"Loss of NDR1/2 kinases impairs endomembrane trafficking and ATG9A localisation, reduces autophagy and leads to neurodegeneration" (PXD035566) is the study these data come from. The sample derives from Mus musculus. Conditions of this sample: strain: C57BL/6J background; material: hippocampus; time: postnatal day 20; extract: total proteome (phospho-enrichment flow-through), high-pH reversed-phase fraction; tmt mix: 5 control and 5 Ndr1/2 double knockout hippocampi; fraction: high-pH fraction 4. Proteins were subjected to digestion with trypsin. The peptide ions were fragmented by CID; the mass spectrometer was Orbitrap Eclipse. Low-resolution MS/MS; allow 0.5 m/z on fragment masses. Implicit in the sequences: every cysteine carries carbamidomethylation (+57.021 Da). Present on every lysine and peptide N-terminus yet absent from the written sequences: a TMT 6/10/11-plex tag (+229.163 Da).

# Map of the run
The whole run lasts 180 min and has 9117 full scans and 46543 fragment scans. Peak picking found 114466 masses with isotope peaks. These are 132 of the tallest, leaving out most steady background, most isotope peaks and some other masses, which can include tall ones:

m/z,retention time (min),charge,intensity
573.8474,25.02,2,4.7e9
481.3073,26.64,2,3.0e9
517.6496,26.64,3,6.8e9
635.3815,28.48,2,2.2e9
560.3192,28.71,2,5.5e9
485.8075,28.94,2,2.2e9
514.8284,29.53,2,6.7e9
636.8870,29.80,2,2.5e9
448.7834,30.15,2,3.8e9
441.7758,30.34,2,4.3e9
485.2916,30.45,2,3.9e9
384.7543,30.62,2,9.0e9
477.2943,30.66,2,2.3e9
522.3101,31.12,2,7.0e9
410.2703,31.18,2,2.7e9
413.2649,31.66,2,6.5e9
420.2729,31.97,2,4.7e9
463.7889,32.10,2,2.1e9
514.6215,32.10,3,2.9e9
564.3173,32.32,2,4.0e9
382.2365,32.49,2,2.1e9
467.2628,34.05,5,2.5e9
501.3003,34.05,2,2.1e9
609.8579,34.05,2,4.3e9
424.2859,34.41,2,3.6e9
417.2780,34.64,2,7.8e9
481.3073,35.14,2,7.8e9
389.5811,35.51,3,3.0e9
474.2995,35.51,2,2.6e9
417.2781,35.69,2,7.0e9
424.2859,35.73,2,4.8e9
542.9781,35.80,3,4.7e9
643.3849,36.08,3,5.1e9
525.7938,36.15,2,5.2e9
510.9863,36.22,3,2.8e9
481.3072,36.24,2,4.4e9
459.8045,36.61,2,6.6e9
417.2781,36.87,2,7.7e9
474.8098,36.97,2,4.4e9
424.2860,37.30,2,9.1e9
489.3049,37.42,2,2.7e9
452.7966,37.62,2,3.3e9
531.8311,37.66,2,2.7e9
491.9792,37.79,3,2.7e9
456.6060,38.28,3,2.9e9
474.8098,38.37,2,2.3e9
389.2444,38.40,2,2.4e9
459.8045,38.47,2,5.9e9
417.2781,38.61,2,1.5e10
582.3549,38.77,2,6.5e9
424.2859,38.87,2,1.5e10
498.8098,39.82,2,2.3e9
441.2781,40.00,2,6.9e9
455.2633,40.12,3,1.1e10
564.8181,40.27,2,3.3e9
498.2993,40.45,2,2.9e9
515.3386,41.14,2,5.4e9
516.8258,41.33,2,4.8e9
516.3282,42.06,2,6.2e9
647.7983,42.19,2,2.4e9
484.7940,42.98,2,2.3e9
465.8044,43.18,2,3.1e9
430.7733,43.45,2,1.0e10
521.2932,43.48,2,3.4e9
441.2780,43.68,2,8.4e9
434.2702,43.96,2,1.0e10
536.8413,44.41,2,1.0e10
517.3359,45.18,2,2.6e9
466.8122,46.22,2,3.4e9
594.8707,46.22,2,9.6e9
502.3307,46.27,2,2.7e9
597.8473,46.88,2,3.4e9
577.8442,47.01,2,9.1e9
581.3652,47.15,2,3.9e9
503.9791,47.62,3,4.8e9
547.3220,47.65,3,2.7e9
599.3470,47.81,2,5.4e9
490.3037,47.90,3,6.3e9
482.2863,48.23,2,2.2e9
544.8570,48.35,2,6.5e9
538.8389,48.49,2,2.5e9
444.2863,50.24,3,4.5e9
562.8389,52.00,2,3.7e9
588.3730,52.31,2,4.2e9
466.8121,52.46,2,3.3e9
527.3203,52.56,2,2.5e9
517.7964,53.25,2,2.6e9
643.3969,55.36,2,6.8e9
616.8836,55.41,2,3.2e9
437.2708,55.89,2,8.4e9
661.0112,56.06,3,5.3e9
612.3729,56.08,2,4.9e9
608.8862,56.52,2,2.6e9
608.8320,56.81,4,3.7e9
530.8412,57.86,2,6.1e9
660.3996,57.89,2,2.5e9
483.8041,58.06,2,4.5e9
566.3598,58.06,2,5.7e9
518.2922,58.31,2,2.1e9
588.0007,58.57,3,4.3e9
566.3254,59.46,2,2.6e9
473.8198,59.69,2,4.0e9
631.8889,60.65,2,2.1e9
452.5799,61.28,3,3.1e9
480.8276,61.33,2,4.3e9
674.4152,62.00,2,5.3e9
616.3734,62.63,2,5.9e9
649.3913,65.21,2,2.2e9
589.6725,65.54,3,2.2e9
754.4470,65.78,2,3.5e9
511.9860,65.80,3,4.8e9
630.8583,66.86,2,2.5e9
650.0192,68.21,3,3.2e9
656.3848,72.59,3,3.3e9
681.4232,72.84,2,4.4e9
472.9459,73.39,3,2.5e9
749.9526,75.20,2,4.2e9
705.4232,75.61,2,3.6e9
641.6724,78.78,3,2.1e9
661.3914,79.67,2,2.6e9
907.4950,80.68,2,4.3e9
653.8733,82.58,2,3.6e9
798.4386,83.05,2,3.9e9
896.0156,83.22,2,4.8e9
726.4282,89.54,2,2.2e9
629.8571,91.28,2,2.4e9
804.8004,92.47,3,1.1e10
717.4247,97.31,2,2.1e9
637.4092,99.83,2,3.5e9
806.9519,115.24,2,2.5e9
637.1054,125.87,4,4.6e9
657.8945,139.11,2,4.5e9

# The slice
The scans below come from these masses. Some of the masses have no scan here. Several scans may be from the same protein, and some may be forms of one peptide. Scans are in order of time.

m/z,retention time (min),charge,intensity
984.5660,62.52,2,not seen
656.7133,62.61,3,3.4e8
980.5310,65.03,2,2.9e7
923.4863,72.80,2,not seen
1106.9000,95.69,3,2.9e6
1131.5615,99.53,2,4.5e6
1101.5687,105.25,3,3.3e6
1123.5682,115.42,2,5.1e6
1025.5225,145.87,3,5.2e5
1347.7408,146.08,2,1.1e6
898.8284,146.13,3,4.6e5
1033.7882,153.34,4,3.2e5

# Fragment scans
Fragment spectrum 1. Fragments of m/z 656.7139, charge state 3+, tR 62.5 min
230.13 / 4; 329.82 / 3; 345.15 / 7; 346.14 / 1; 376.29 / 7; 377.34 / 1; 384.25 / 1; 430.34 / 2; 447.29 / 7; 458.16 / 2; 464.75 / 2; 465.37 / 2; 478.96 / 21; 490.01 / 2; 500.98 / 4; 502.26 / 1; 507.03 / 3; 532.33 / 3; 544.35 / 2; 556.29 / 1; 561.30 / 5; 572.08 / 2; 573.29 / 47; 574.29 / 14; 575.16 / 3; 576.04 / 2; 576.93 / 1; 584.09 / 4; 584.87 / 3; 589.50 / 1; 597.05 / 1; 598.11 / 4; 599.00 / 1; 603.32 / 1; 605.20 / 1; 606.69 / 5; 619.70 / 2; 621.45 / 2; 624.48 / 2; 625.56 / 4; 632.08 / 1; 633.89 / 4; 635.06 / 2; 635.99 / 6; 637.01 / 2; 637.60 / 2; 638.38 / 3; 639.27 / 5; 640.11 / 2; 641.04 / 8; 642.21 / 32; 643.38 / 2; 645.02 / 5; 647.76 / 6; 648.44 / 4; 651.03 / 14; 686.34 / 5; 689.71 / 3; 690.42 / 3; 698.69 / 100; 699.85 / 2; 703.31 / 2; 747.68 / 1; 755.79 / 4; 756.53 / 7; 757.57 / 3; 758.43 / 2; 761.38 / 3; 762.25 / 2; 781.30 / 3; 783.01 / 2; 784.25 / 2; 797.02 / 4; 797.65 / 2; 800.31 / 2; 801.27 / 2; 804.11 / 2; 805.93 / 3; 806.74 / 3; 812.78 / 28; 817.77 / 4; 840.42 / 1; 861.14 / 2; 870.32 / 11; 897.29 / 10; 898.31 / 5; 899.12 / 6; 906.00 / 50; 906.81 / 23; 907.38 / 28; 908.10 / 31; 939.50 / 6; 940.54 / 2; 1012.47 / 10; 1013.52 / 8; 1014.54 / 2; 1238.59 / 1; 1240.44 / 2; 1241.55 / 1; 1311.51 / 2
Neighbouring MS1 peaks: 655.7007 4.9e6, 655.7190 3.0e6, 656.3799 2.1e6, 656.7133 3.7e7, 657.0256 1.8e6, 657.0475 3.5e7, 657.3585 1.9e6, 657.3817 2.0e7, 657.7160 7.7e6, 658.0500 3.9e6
Annotated peaks: y1 +K at 376.29, y2 +A at 447.29, y3 +N at 561.30, y8 at 1012.47, y8++ at 507.03, y10++ +NR at 642.21, y11++ +I at 698.69, y13++ +LD at 812.78, b1 +D at 345.15, b3 +LD at 573.29, b4 +I at 686.34, b6++ +NR at 478.96, b12++ at 761.38, b13++ +A at 797.02, y3-NH3 at 544.35, b6-NH3 at 939.50, precursor-H2O+++ at 651.03, y1 iso1 at 377.34, b3 iso1 at 574.29, b6-NH3 iso1 at 940.54, y8 iso1 at 1013.52
Match: DLDINRPGTVPNAK
Reliability: 0.99
Source protein: Protein NDRG4 (Ndrg4, Q8BTG7)

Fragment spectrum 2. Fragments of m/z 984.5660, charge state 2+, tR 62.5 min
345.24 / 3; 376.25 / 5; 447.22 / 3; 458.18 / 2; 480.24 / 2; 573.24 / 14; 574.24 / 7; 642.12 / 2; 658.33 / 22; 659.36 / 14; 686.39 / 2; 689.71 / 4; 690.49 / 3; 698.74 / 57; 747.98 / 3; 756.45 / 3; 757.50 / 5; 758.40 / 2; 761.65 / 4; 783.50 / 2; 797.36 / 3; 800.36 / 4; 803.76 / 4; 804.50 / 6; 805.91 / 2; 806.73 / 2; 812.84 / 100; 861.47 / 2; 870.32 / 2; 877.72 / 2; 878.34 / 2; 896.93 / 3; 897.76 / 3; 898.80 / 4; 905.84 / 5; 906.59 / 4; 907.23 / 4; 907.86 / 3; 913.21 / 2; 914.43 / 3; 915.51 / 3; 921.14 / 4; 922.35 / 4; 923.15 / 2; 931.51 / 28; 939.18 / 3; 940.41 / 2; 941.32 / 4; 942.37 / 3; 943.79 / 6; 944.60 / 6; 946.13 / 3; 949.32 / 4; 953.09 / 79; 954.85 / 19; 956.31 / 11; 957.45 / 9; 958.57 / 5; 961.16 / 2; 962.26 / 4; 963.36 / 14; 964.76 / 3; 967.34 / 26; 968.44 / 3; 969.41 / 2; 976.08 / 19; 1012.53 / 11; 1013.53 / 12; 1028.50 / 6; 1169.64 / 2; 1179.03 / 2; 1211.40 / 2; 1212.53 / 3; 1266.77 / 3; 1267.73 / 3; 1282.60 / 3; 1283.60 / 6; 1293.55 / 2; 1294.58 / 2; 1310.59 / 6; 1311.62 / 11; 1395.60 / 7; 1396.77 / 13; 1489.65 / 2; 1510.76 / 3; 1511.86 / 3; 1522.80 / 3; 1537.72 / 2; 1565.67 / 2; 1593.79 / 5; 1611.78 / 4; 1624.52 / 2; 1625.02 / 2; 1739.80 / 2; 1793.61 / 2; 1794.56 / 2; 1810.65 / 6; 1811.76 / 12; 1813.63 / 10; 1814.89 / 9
The same neutral mass as scan 1, in a different charge state and at about the same time. Recurring here: scan 1's b1, b3, b4, y1, y2, y8, y11++ and y13++.
Annotated peaks: y1 +K at 376.25, y2 +A at 447.22, y4 +PN at 658.33, y5 +V at 757.50, y7 +GT at 915.51, y8 +P at 1012.53, y11++ +INR at 698.74, y12 +D at 1510.76, y13++ +L at 812.84, b1 +D at 345.24, b2 +L at 458.18, b3 +D at 573.24, b4 +I at 686.39, b5 +N at 800.36, b6 +R at 956.31, b10 at 1310.59, b3 iso1 at 574.24, y5 iso1 at 758.40, y12 iso1 at 1511.86
Match: DLDINRPGTVPNAK
Reliability: 0.99
Source protein: Protein NDRG4 (Ndrg4, Q8BTG7)

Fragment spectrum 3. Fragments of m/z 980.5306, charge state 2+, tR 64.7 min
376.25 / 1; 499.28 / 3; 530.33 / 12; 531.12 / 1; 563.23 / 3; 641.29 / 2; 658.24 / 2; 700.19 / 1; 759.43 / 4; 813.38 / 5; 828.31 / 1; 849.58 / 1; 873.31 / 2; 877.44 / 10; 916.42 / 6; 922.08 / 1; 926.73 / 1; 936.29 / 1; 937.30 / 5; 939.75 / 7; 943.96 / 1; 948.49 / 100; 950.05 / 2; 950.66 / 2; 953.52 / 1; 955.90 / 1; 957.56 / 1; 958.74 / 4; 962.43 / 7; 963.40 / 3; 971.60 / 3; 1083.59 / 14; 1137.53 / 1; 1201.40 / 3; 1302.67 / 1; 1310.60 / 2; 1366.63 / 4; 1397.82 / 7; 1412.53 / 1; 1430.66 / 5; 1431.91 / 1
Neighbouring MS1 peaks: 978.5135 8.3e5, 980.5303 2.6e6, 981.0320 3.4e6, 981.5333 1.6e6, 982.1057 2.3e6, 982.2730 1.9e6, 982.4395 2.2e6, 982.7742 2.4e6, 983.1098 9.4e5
Annotated peaks: y1 +K at 376.25, y3 +PG at 530.33, y5 +TQ at 759.43, y8 +PQV at 1083.59, y12 at 1397.82, b3 +M[Oxidation]AD at 563.23, b7 at 877.44, b12 at 1430.66, precursor-H2O++ at 971.60
Match: M[Oxidation]ADSGGLPQVTQPGK
Reliability: 0.99
Source protein: Protein NDRG4 (Ndrg4, Q8BTG7)

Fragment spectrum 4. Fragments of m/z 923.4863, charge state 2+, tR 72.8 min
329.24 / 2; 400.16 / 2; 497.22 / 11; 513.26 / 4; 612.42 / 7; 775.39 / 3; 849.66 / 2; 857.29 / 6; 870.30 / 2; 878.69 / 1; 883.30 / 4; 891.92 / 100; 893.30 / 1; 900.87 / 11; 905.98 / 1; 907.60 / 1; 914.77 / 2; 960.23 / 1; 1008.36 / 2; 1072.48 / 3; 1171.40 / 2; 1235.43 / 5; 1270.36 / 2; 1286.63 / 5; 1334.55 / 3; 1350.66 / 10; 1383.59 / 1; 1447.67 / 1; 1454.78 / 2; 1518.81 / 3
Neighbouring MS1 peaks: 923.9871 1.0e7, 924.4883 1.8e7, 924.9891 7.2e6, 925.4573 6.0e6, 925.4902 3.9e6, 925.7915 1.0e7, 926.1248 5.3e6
Annotated peaks: none
Match: no confident match

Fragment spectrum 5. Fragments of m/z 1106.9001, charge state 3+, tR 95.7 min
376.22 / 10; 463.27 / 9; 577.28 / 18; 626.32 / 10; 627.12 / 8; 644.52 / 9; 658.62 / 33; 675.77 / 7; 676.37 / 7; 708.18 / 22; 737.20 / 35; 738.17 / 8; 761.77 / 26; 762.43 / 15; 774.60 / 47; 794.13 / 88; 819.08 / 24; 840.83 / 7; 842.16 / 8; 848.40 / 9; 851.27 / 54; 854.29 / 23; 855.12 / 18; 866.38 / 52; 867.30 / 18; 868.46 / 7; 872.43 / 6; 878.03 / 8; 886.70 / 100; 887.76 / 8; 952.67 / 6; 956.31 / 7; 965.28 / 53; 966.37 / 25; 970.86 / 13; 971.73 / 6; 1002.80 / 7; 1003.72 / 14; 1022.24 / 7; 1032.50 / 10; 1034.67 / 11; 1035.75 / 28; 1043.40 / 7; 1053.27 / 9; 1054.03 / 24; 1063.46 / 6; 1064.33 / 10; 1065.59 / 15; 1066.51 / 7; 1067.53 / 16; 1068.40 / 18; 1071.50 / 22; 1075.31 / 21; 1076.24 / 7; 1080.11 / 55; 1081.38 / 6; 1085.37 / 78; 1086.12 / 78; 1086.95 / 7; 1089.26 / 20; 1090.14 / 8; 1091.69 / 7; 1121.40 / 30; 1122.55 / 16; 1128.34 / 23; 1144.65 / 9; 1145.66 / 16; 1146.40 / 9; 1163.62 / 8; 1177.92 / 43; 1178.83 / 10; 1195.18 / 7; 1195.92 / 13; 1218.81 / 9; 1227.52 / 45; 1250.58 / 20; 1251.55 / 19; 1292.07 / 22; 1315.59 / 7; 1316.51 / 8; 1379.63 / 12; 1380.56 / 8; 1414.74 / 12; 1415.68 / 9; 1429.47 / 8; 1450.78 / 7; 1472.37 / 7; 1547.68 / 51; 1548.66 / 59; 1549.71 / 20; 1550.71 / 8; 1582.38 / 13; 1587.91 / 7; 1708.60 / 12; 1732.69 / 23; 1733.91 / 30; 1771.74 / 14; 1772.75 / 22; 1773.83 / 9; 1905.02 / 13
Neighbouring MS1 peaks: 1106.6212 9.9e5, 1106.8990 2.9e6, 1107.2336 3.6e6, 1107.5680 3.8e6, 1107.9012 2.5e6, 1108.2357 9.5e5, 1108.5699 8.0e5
Annotated peaks: y1 +K at 376.22, y2 +S at 463.27, y3 +N at 577.28, y4 +C at 737.20, y5 +E at 866.38, y6 +V at 965.28, y7 +V at 1064.33, y8 +G at 1121.40, y9 +E at 1250.58, y10 +E at 1379.63, y11 +A at 1450.78, y12 +P at 1547.68, y12++ at 774.60, y14 +NA at 1732.69, y16++ +GD at 952.67, y17++ +V at 1002.80, b6 at 956.31, b9 +M[Oxidation]LV at 1315.59, b9++ at 658.62, b10 +V at 1414.74, b12++ +GD at 794.13, b13++ +N at 851.27, b14 +A at 1771.74, b14++ at 886.70, b16++ +PA at 970.86, b19++ +EEG at 1128.34, b20++ +V at 1177.92, b21++ +V at 1227.52, b22++ +E at 1292.07, b25++ +CNS at 1472.37, b7-H2O at 1085.37, y4 iso1 at 738.17, y5 iso1 at 867.30, y6 iso1 at 966.37, y8 iso1 at 1122.55, y9 iso1 at 1251.55, y10 iso1 at 1380.56, b10 iso1 at 1415.68, y12 iso1 at 1548.66
Match: TLRCPVM[Oxidation]LVVGDNAPAEEGVVECNSK
Reliability: 0.99
Source protein: Protein NDRG4 (Ndrg4, Q8BTG7)

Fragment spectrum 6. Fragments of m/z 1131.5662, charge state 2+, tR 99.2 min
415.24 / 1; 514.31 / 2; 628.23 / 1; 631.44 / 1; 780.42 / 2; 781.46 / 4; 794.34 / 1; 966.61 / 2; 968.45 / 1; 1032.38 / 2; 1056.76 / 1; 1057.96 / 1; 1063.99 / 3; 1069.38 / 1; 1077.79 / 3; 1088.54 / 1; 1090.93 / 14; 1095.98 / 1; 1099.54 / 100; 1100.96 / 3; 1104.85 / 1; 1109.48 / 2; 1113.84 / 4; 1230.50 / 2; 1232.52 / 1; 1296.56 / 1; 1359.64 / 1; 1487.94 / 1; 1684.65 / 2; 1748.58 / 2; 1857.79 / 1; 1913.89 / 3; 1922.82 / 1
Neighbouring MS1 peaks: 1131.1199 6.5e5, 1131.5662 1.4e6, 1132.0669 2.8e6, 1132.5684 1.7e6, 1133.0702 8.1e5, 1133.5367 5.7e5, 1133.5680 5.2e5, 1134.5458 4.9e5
Annotated peaks: y10 at 1230.50, b9 at 1296.56
Match: NAVNM[Oxidation]QETYTAYLIETR
Reliability: 0.90
Source protein: Sorting nexin-4 (Snx4, Q91YJ2)

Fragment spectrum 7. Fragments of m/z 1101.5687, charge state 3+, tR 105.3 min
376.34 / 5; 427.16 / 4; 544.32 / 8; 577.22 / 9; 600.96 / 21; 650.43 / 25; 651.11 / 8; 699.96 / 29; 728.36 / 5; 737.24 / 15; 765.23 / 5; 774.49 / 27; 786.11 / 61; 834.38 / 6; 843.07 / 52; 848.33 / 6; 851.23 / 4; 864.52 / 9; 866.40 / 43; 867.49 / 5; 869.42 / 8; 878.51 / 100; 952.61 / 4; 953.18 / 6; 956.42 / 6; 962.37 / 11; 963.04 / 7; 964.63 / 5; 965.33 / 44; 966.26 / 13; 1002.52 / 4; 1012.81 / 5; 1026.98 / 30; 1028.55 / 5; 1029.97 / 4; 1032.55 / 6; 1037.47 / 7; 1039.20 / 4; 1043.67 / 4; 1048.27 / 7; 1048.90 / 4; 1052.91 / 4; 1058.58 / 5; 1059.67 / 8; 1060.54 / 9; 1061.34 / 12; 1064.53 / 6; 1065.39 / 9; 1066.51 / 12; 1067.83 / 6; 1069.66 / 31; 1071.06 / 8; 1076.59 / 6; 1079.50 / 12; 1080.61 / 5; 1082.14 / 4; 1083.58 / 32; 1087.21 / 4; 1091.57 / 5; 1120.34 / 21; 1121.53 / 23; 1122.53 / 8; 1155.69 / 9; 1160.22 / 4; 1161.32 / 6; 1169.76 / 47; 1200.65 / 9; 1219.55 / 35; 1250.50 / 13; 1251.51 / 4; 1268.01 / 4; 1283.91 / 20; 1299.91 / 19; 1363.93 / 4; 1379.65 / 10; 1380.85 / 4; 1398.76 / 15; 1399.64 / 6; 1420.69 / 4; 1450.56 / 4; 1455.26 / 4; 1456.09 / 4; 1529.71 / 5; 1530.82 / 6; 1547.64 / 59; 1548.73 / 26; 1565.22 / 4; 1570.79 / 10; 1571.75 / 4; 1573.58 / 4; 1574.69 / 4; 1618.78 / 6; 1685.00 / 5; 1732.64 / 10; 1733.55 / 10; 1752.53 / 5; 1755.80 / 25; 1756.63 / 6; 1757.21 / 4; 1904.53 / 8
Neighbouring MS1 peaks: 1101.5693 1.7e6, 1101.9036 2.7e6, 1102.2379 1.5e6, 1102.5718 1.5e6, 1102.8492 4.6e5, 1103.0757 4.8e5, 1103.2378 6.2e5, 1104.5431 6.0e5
Compared with scan 5, the neutral mass is about 15.99 Da lighter. The peaks in common include that scan's y8, y9, y10, y11, y12, y12++, y14 and y17++. Shifted by that mass, divided by the ion's charge: that scan's b9++ to 650.43, b10 to 1398.76, b12++ to 786.11, b13++ to 843.07, b14 to 1755.80.
Annotated peaks: y3 +NSK at 577.22, y4 +C at 737.24, y5 +E at 866.40, y6 +V at 965.33, y7 +V at 1064.53, y8 +G at 1121.53, y9 +E at 1250.50, y10 +E at 1379.65, y11 +A at 1450.56, y12 +P at 1547.64, y12++ at 774.49, y13 +A at 1618.78, y14 +N at 1732.64, y17++ +VGD at 1002.52, b6 at 956.42, b7++ +M at 544.32, b8 +L at 1200.65, b8++ at 600.96, b9++ +V at 650.43, b10 +V at 1398.76, b10++ at 699.96, b11++ +G at 728.36, b12 +D at 1570.79, b12++ at 786.11, b13++ +N at 843.07, b14 +A at 1755.80, b14++ at 878.51, b16++ +PA at 962.37, b17++ +E at 1026.98, b18++ +E at 1091.57, b19++ +G at 1120.34, b20++ +V at 1169.76, b21++ +V at 1219.55, b22++ +E at 1283.91, b24++ +CN at 1420.69, y5-H2O at 848.33, y12-H2O at 1529.71, b14-H2O++ at 869.42, y5 iso1 at 867.49, y6 iso1 at 966.26, y8 iso1 at 1122.53, y9 iso1 at 1251.51, y10 iso1 at 1380.85, b10 iso1 at 1399.64, y12 iso1 at 1548.73, b12 iso1 at 1571.75, y14 iso1 at 1733.55, b14 iso1 at 1756.63
Match: TLRCPVMLVVGDNAPAEEGVVECNSK
Reliability: 0.99
Source protein: Protein NDRG4 (Ndrg4, Q8BTG7)

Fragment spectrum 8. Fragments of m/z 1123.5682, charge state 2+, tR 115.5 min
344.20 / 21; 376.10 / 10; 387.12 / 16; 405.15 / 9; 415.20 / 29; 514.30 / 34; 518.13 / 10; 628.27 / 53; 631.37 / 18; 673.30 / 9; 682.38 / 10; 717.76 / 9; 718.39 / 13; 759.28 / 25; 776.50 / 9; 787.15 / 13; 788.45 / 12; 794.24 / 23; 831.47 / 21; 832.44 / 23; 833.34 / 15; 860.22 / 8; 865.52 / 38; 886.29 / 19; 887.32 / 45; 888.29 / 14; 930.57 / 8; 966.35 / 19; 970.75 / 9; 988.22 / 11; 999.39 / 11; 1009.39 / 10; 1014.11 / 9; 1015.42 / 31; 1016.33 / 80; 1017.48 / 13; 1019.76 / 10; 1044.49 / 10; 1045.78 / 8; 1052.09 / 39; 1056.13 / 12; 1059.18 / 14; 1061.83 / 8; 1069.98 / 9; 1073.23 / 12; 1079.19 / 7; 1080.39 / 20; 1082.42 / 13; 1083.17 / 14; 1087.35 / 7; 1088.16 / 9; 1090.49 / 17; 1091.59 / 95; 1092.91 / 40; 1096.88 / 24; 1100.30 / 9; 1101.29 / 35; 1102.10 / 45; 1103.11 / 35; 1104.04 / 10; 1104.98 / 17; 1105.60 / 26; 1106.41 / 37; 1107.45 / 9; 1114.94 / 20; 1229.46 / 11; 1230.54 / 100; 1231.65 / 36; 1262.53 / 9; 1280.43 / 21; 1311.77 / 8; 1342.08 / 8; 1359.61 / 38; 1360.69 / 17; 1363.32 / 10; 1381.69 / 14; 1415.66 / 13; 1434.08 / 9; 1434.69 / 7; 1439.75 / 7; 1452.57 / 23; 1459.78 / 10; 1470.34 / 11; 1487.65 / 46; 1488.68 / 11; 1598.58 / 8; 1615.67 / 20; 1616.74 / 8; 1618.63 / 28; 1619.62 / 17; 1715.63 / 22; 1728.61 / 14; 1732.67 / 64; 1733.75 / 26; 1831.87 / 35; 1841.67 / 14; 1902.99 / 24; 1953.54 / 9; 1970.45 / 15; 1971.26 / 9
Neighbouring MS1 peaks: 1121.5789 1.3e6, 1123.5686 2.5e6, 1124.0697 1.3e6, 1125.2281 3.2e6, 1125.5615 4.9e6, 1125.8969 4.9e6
Annotated peaks: y3 +ETR at 405.15, y4 +I at 518.13, y5 +L at 631.37, y6 +Y at 794.24, y7 +A at 865.52, y8 +T at 966.35, y10 +TY at 1230.54, y11 +E at 1359.61, y12 +Q at 1487.65, y13 +M at 1618.63, y14 +N at 1732.67, y15 +V at 1831.87, y16 +A at 1902.99, b1 +N at 344.20, b2 +A at 415.20, b3 +V at 514.30, b4 +N at 628.27, b5 +M at 759.28, b6 +Q at 887.32, b7 +E at 1016.33, b9 +TY at 1280.43, b10 +T at 1381.69, b11 +A at 1452.57, b12 +Y at 1615.67, b13 +L at 1728.61, b14 +I at 1841.67, y14-NH3 at 1715.63, b7-NH3 at 999.39, b9-H2O at 1262.53, b11-H2O at 1434.69, b12-NH3 at 1598.58, a2 or y3-H2O at 387.12, b6 iso1 at 888.29, b7 iso1 at 1017.48, y10 iso1 at 1231.65, y11 iso1 at 1360.69, y12 iso1 at 1488.68, b12 iso1 at 1616.74, y13 iso1 at 1619.62, y14 iso1 at 1733.75
Match: NAVNMQETYTAYLIETR
Reliability: 0.99
Source protein: Sorting nexin-4 (Snx4, Q91YJ2)

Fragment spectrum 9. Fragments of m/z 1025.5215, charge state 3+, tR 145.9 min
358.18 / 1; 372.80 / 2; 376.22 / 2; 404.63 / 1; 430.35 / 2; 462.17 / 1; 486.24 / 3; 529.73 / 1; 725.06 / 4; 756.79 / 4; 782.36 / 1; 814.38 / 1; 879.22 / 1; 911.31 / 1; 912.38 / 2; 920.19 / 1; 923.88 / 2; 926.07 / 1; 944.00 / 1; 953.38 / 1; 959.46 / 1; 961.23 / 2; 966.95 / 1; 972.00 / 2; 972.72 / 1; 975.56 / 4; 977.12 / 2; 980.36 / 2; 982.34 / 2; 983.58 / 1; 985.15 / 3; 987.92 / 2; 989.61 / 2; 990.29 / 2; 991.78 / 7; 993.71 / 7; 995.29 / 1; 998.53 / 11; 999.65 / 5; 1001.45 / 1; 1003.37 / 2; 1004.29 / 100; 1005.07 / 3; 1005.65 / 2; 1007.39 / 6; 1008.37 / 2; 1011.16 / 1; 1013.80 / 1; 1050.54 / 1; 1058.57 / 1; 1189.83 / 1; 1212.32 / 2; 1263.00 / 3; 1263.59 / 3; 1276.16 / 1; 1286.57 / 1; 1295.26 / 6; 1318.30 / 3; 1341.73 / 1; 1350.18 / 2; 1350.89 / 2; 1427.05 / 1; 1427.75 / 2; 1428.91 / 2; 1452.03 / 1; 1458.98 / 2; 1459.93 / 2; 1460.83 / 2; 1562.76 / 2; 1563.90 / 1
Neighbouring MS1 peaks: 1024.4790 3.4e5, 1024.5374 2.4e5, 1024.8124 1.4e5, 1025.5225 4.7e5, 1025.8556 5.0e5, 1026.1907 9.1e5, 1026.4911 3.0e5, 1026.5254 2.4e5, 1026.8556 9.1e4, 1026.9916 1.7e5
Annotated peaks: y10++ at 756.79, y19++ at 1295.26, b2 +QQ at 486.24, b11 at 1562.76, b11 iso1 at 1563.90
Match: QQPITNFLFEDFVEVDDRM[Oxidation]EK
Reliability: 0.90
Source protein: Guanine nucleotide exchange protein SMCR8 (Smcr8, Q3UMB5)

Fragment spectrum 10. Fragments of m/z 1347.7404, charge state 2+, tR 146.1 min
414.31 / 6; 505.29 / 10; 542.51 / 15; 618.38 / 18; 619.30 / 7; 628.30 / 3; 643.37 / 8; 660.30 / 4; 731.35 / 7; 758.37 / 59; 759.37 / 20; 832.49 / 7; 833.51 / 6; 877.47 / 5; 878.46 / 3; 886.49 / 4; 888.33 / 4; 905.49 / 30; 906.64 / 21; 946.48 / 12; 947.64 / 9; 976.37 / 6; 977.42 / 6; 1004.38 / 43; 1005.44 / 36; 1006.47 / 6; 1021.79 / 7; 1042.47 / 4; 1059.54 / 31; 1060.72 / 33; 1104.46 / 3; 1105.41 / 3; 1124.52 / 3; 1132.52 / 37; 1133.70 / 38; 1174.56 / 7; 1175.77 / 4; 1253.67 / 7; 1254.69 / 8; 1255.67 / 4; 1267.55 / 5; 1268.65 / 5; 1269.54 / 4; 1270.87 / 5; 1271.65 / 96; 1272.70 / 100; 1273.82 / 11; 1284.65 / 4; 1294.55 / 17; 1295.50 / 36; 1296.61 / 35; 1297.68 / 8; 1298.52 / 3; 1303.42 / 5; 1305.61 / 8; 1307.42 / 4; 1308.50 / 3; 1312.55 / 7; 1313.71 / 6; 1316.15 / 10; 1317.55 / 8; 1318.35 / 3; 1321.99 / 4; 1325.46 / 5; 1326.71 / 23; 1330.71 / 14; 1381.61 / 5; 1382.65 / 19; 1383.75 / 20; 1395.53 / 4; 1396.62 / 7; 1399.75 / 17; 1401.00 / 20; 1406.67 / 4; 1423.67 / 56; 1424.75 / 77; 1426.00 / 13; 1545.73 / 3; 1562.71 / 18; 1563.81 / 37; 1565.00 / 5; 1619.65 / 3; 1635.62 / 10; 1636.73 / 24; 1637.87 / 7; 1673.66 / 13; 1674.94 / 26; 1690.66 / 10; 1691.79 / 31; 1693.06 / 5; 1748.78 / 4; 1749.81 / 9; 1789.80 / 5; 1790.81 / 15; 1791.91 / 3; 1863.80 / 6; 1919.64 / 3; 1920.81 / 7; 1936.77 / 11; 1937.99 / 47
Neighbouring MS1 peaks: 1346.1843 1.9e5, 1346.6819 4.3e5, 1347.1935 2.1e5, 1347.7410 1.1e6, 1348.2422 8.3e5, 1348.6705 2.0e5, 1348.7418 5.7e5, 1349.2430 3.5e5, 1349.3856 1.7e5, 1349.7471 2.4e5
Annotated peaks: y2 +EK at 505.29, y3 +L at 618.38, y4 +I at 731.35, y5 +T at 832.49, y6 +N at 946.48, y7 +L at 1059.54, y8 +D at 1174.56, y9 +P at 1271.65, y10 +Q at 1399.75, y11 +Y at 1562.71, y12 +Q at 1690.66, b2 +AI at 414.31, b4 +QT at 643.37, b5 +D at 758.37, b6 +F at 905.49, b7 +V at 1004.38, b8 +Q at 1132.52, b9 +Y at 1295.50, b10 +Q at 1423.67, b12 +PD at 1635.62, b13 +L at 1748.78, y7-NH3 at 1042.47, y9-H2O at 1253.67, y9-NH3 at 1254.69, y10-H2O at 1381.61, y10-NH3 at 1382.65, y11-NH3 at 1545.73, b6-NH3 at 888.33, b10-NH3 at 1406.67, a6 at 877.47, a8 at 1104.46, y3 iso1 at 619.30, b5 iso1 at 759.37, b6 iso1 at 906.64, y6 iso1 at 947.64, y9-NH3 iso1 at 1255.67, b9 iso1 at 1296.61, y10-NH3 iso1 at 1383.75
Match: AIQTDFVQYQPDLNTILEK
Reliability: 0.99
Source protein: Syntaphilin (Snph, Q80U23)

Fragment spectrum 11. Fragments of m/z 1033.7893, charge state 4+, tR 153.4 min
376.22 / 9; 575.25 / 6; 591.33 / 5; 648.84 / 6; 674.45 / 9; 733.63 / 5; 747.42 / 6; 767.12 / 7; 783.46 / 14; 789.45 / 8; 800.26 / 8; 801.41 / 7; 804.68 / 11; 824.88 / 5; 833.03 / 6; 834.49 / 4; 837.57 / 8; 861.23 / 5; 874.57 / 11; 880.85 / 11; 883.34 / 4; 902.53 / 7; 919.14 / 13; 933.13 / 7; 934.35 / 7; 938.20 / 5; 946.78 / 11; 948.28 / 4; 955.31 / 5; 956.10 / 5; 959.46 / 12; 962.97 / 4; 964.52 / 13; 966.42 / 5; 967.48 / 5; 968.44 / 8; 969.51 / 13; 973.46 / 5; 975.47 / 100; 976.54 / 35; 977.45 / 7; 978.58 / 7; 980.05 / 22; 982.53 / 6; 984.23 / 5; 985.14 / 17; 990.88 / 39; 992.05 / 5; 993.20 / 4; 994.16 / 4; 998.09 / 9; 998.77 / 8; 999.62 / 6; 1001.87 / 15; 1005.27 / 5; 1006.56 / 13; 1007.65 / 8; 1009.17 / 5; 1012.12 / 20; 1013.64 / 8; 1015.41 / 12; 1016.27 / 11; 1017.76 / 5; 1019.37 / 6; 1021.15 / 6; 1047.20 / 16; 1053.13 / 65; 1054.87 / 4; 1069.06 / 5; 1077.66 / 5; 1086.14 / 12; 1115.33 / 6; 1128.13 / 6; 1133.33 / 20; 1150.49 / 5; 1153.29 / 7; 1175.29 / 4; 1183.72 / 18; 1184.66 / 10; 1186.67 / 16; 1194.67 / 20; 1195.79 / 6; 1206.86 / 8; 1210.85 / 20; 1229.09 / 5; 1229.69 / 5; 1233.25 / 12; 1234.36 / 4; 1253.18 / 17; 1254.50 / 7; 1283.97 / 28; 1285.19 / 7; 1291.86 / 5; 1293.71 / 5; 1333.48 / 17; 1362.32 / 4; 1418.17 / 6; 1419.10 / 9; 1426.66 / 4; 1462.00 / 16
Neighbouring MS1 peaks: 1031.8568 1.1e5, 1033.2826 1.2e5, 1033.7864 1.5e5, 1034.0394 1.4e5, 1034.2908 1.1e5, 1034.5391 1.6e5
Annotated peaks: y1 +K at 376.22, y3 +QA at 575.25, y4 +V at 674.45, y5 +D at 789.45, y6 +L at 902.53, y8 +YE at 1194.67, y9 +V at 1293.71, y16++ at 1069.06, y18++ +GA at 1133.33, y19++ +T at 1183.72, y20++ +V at 1233.25, y21++ +T at 1283.97, y22++ +V at 1333.48, y25++ +SGL at 1462.00, y27+++ +PH at 1053.13, b4 at 747.42, b6 +ID at 975.47, b17++ at 998.09, b25+++ at 980.05, y7-H2O at 1013.64, a3 at 591.33, b6 iso1 at 976.54, y8 iso1 at 1195.79
Match: ELFQIDPHSGLVTVTGALDYEEGHVYELDVQAK with an M+1 precursor
Reliability: 0.99
Source protein: Protocadherin-19 (Pcdh19, Q80TF3)

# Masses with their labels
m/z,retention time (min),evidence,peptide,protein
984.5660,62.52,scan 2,DLDINRPGTVPNAK,Ndrg4
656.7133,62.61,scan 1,DLDINRPGTVPNAK,Ndrg4
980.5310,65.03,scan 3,M[Oxidation]ADSGGLPQVTQPGK,Ndrg4
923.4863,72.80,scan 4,unlabelled,-
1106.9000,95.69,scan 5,TLRCPVM[Oxidation]LVVGDNAPAEEGVVECNSK,Ndrg4
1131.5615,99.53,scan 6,NAVNM[Oxidation]QETYTAYLIETR,Snx4
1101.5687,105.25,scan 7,TLRCPVMLVVGDNAPAEEGVVECNSK,Ndrg4
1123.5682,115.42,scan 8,NAVNMQETYTAYLIETR,Snx4
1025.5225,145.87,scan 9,QQPITNFLFEDFVEVDDRM[Oxidation]EK,Smcr8
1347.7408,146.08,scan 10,AIQTDFVQYQPDLNTILEK,Snph
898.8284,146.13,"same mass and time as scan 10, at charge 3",AIQTDFVQYQPDLNTILEK,Snph
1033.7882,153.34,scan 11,ELFQIDPHSGLVTVTGALDYEEGHVYELDVQAK with an M+1 precursor,Pcdh19

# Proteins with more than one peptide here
- Scans 1, 2, 3, 5 and 7: 3 peptides of Protein NDRG4 (Ndrg4, Q8BTG7). These scans cover residues 210-249 and 260-274 of its 352 residues.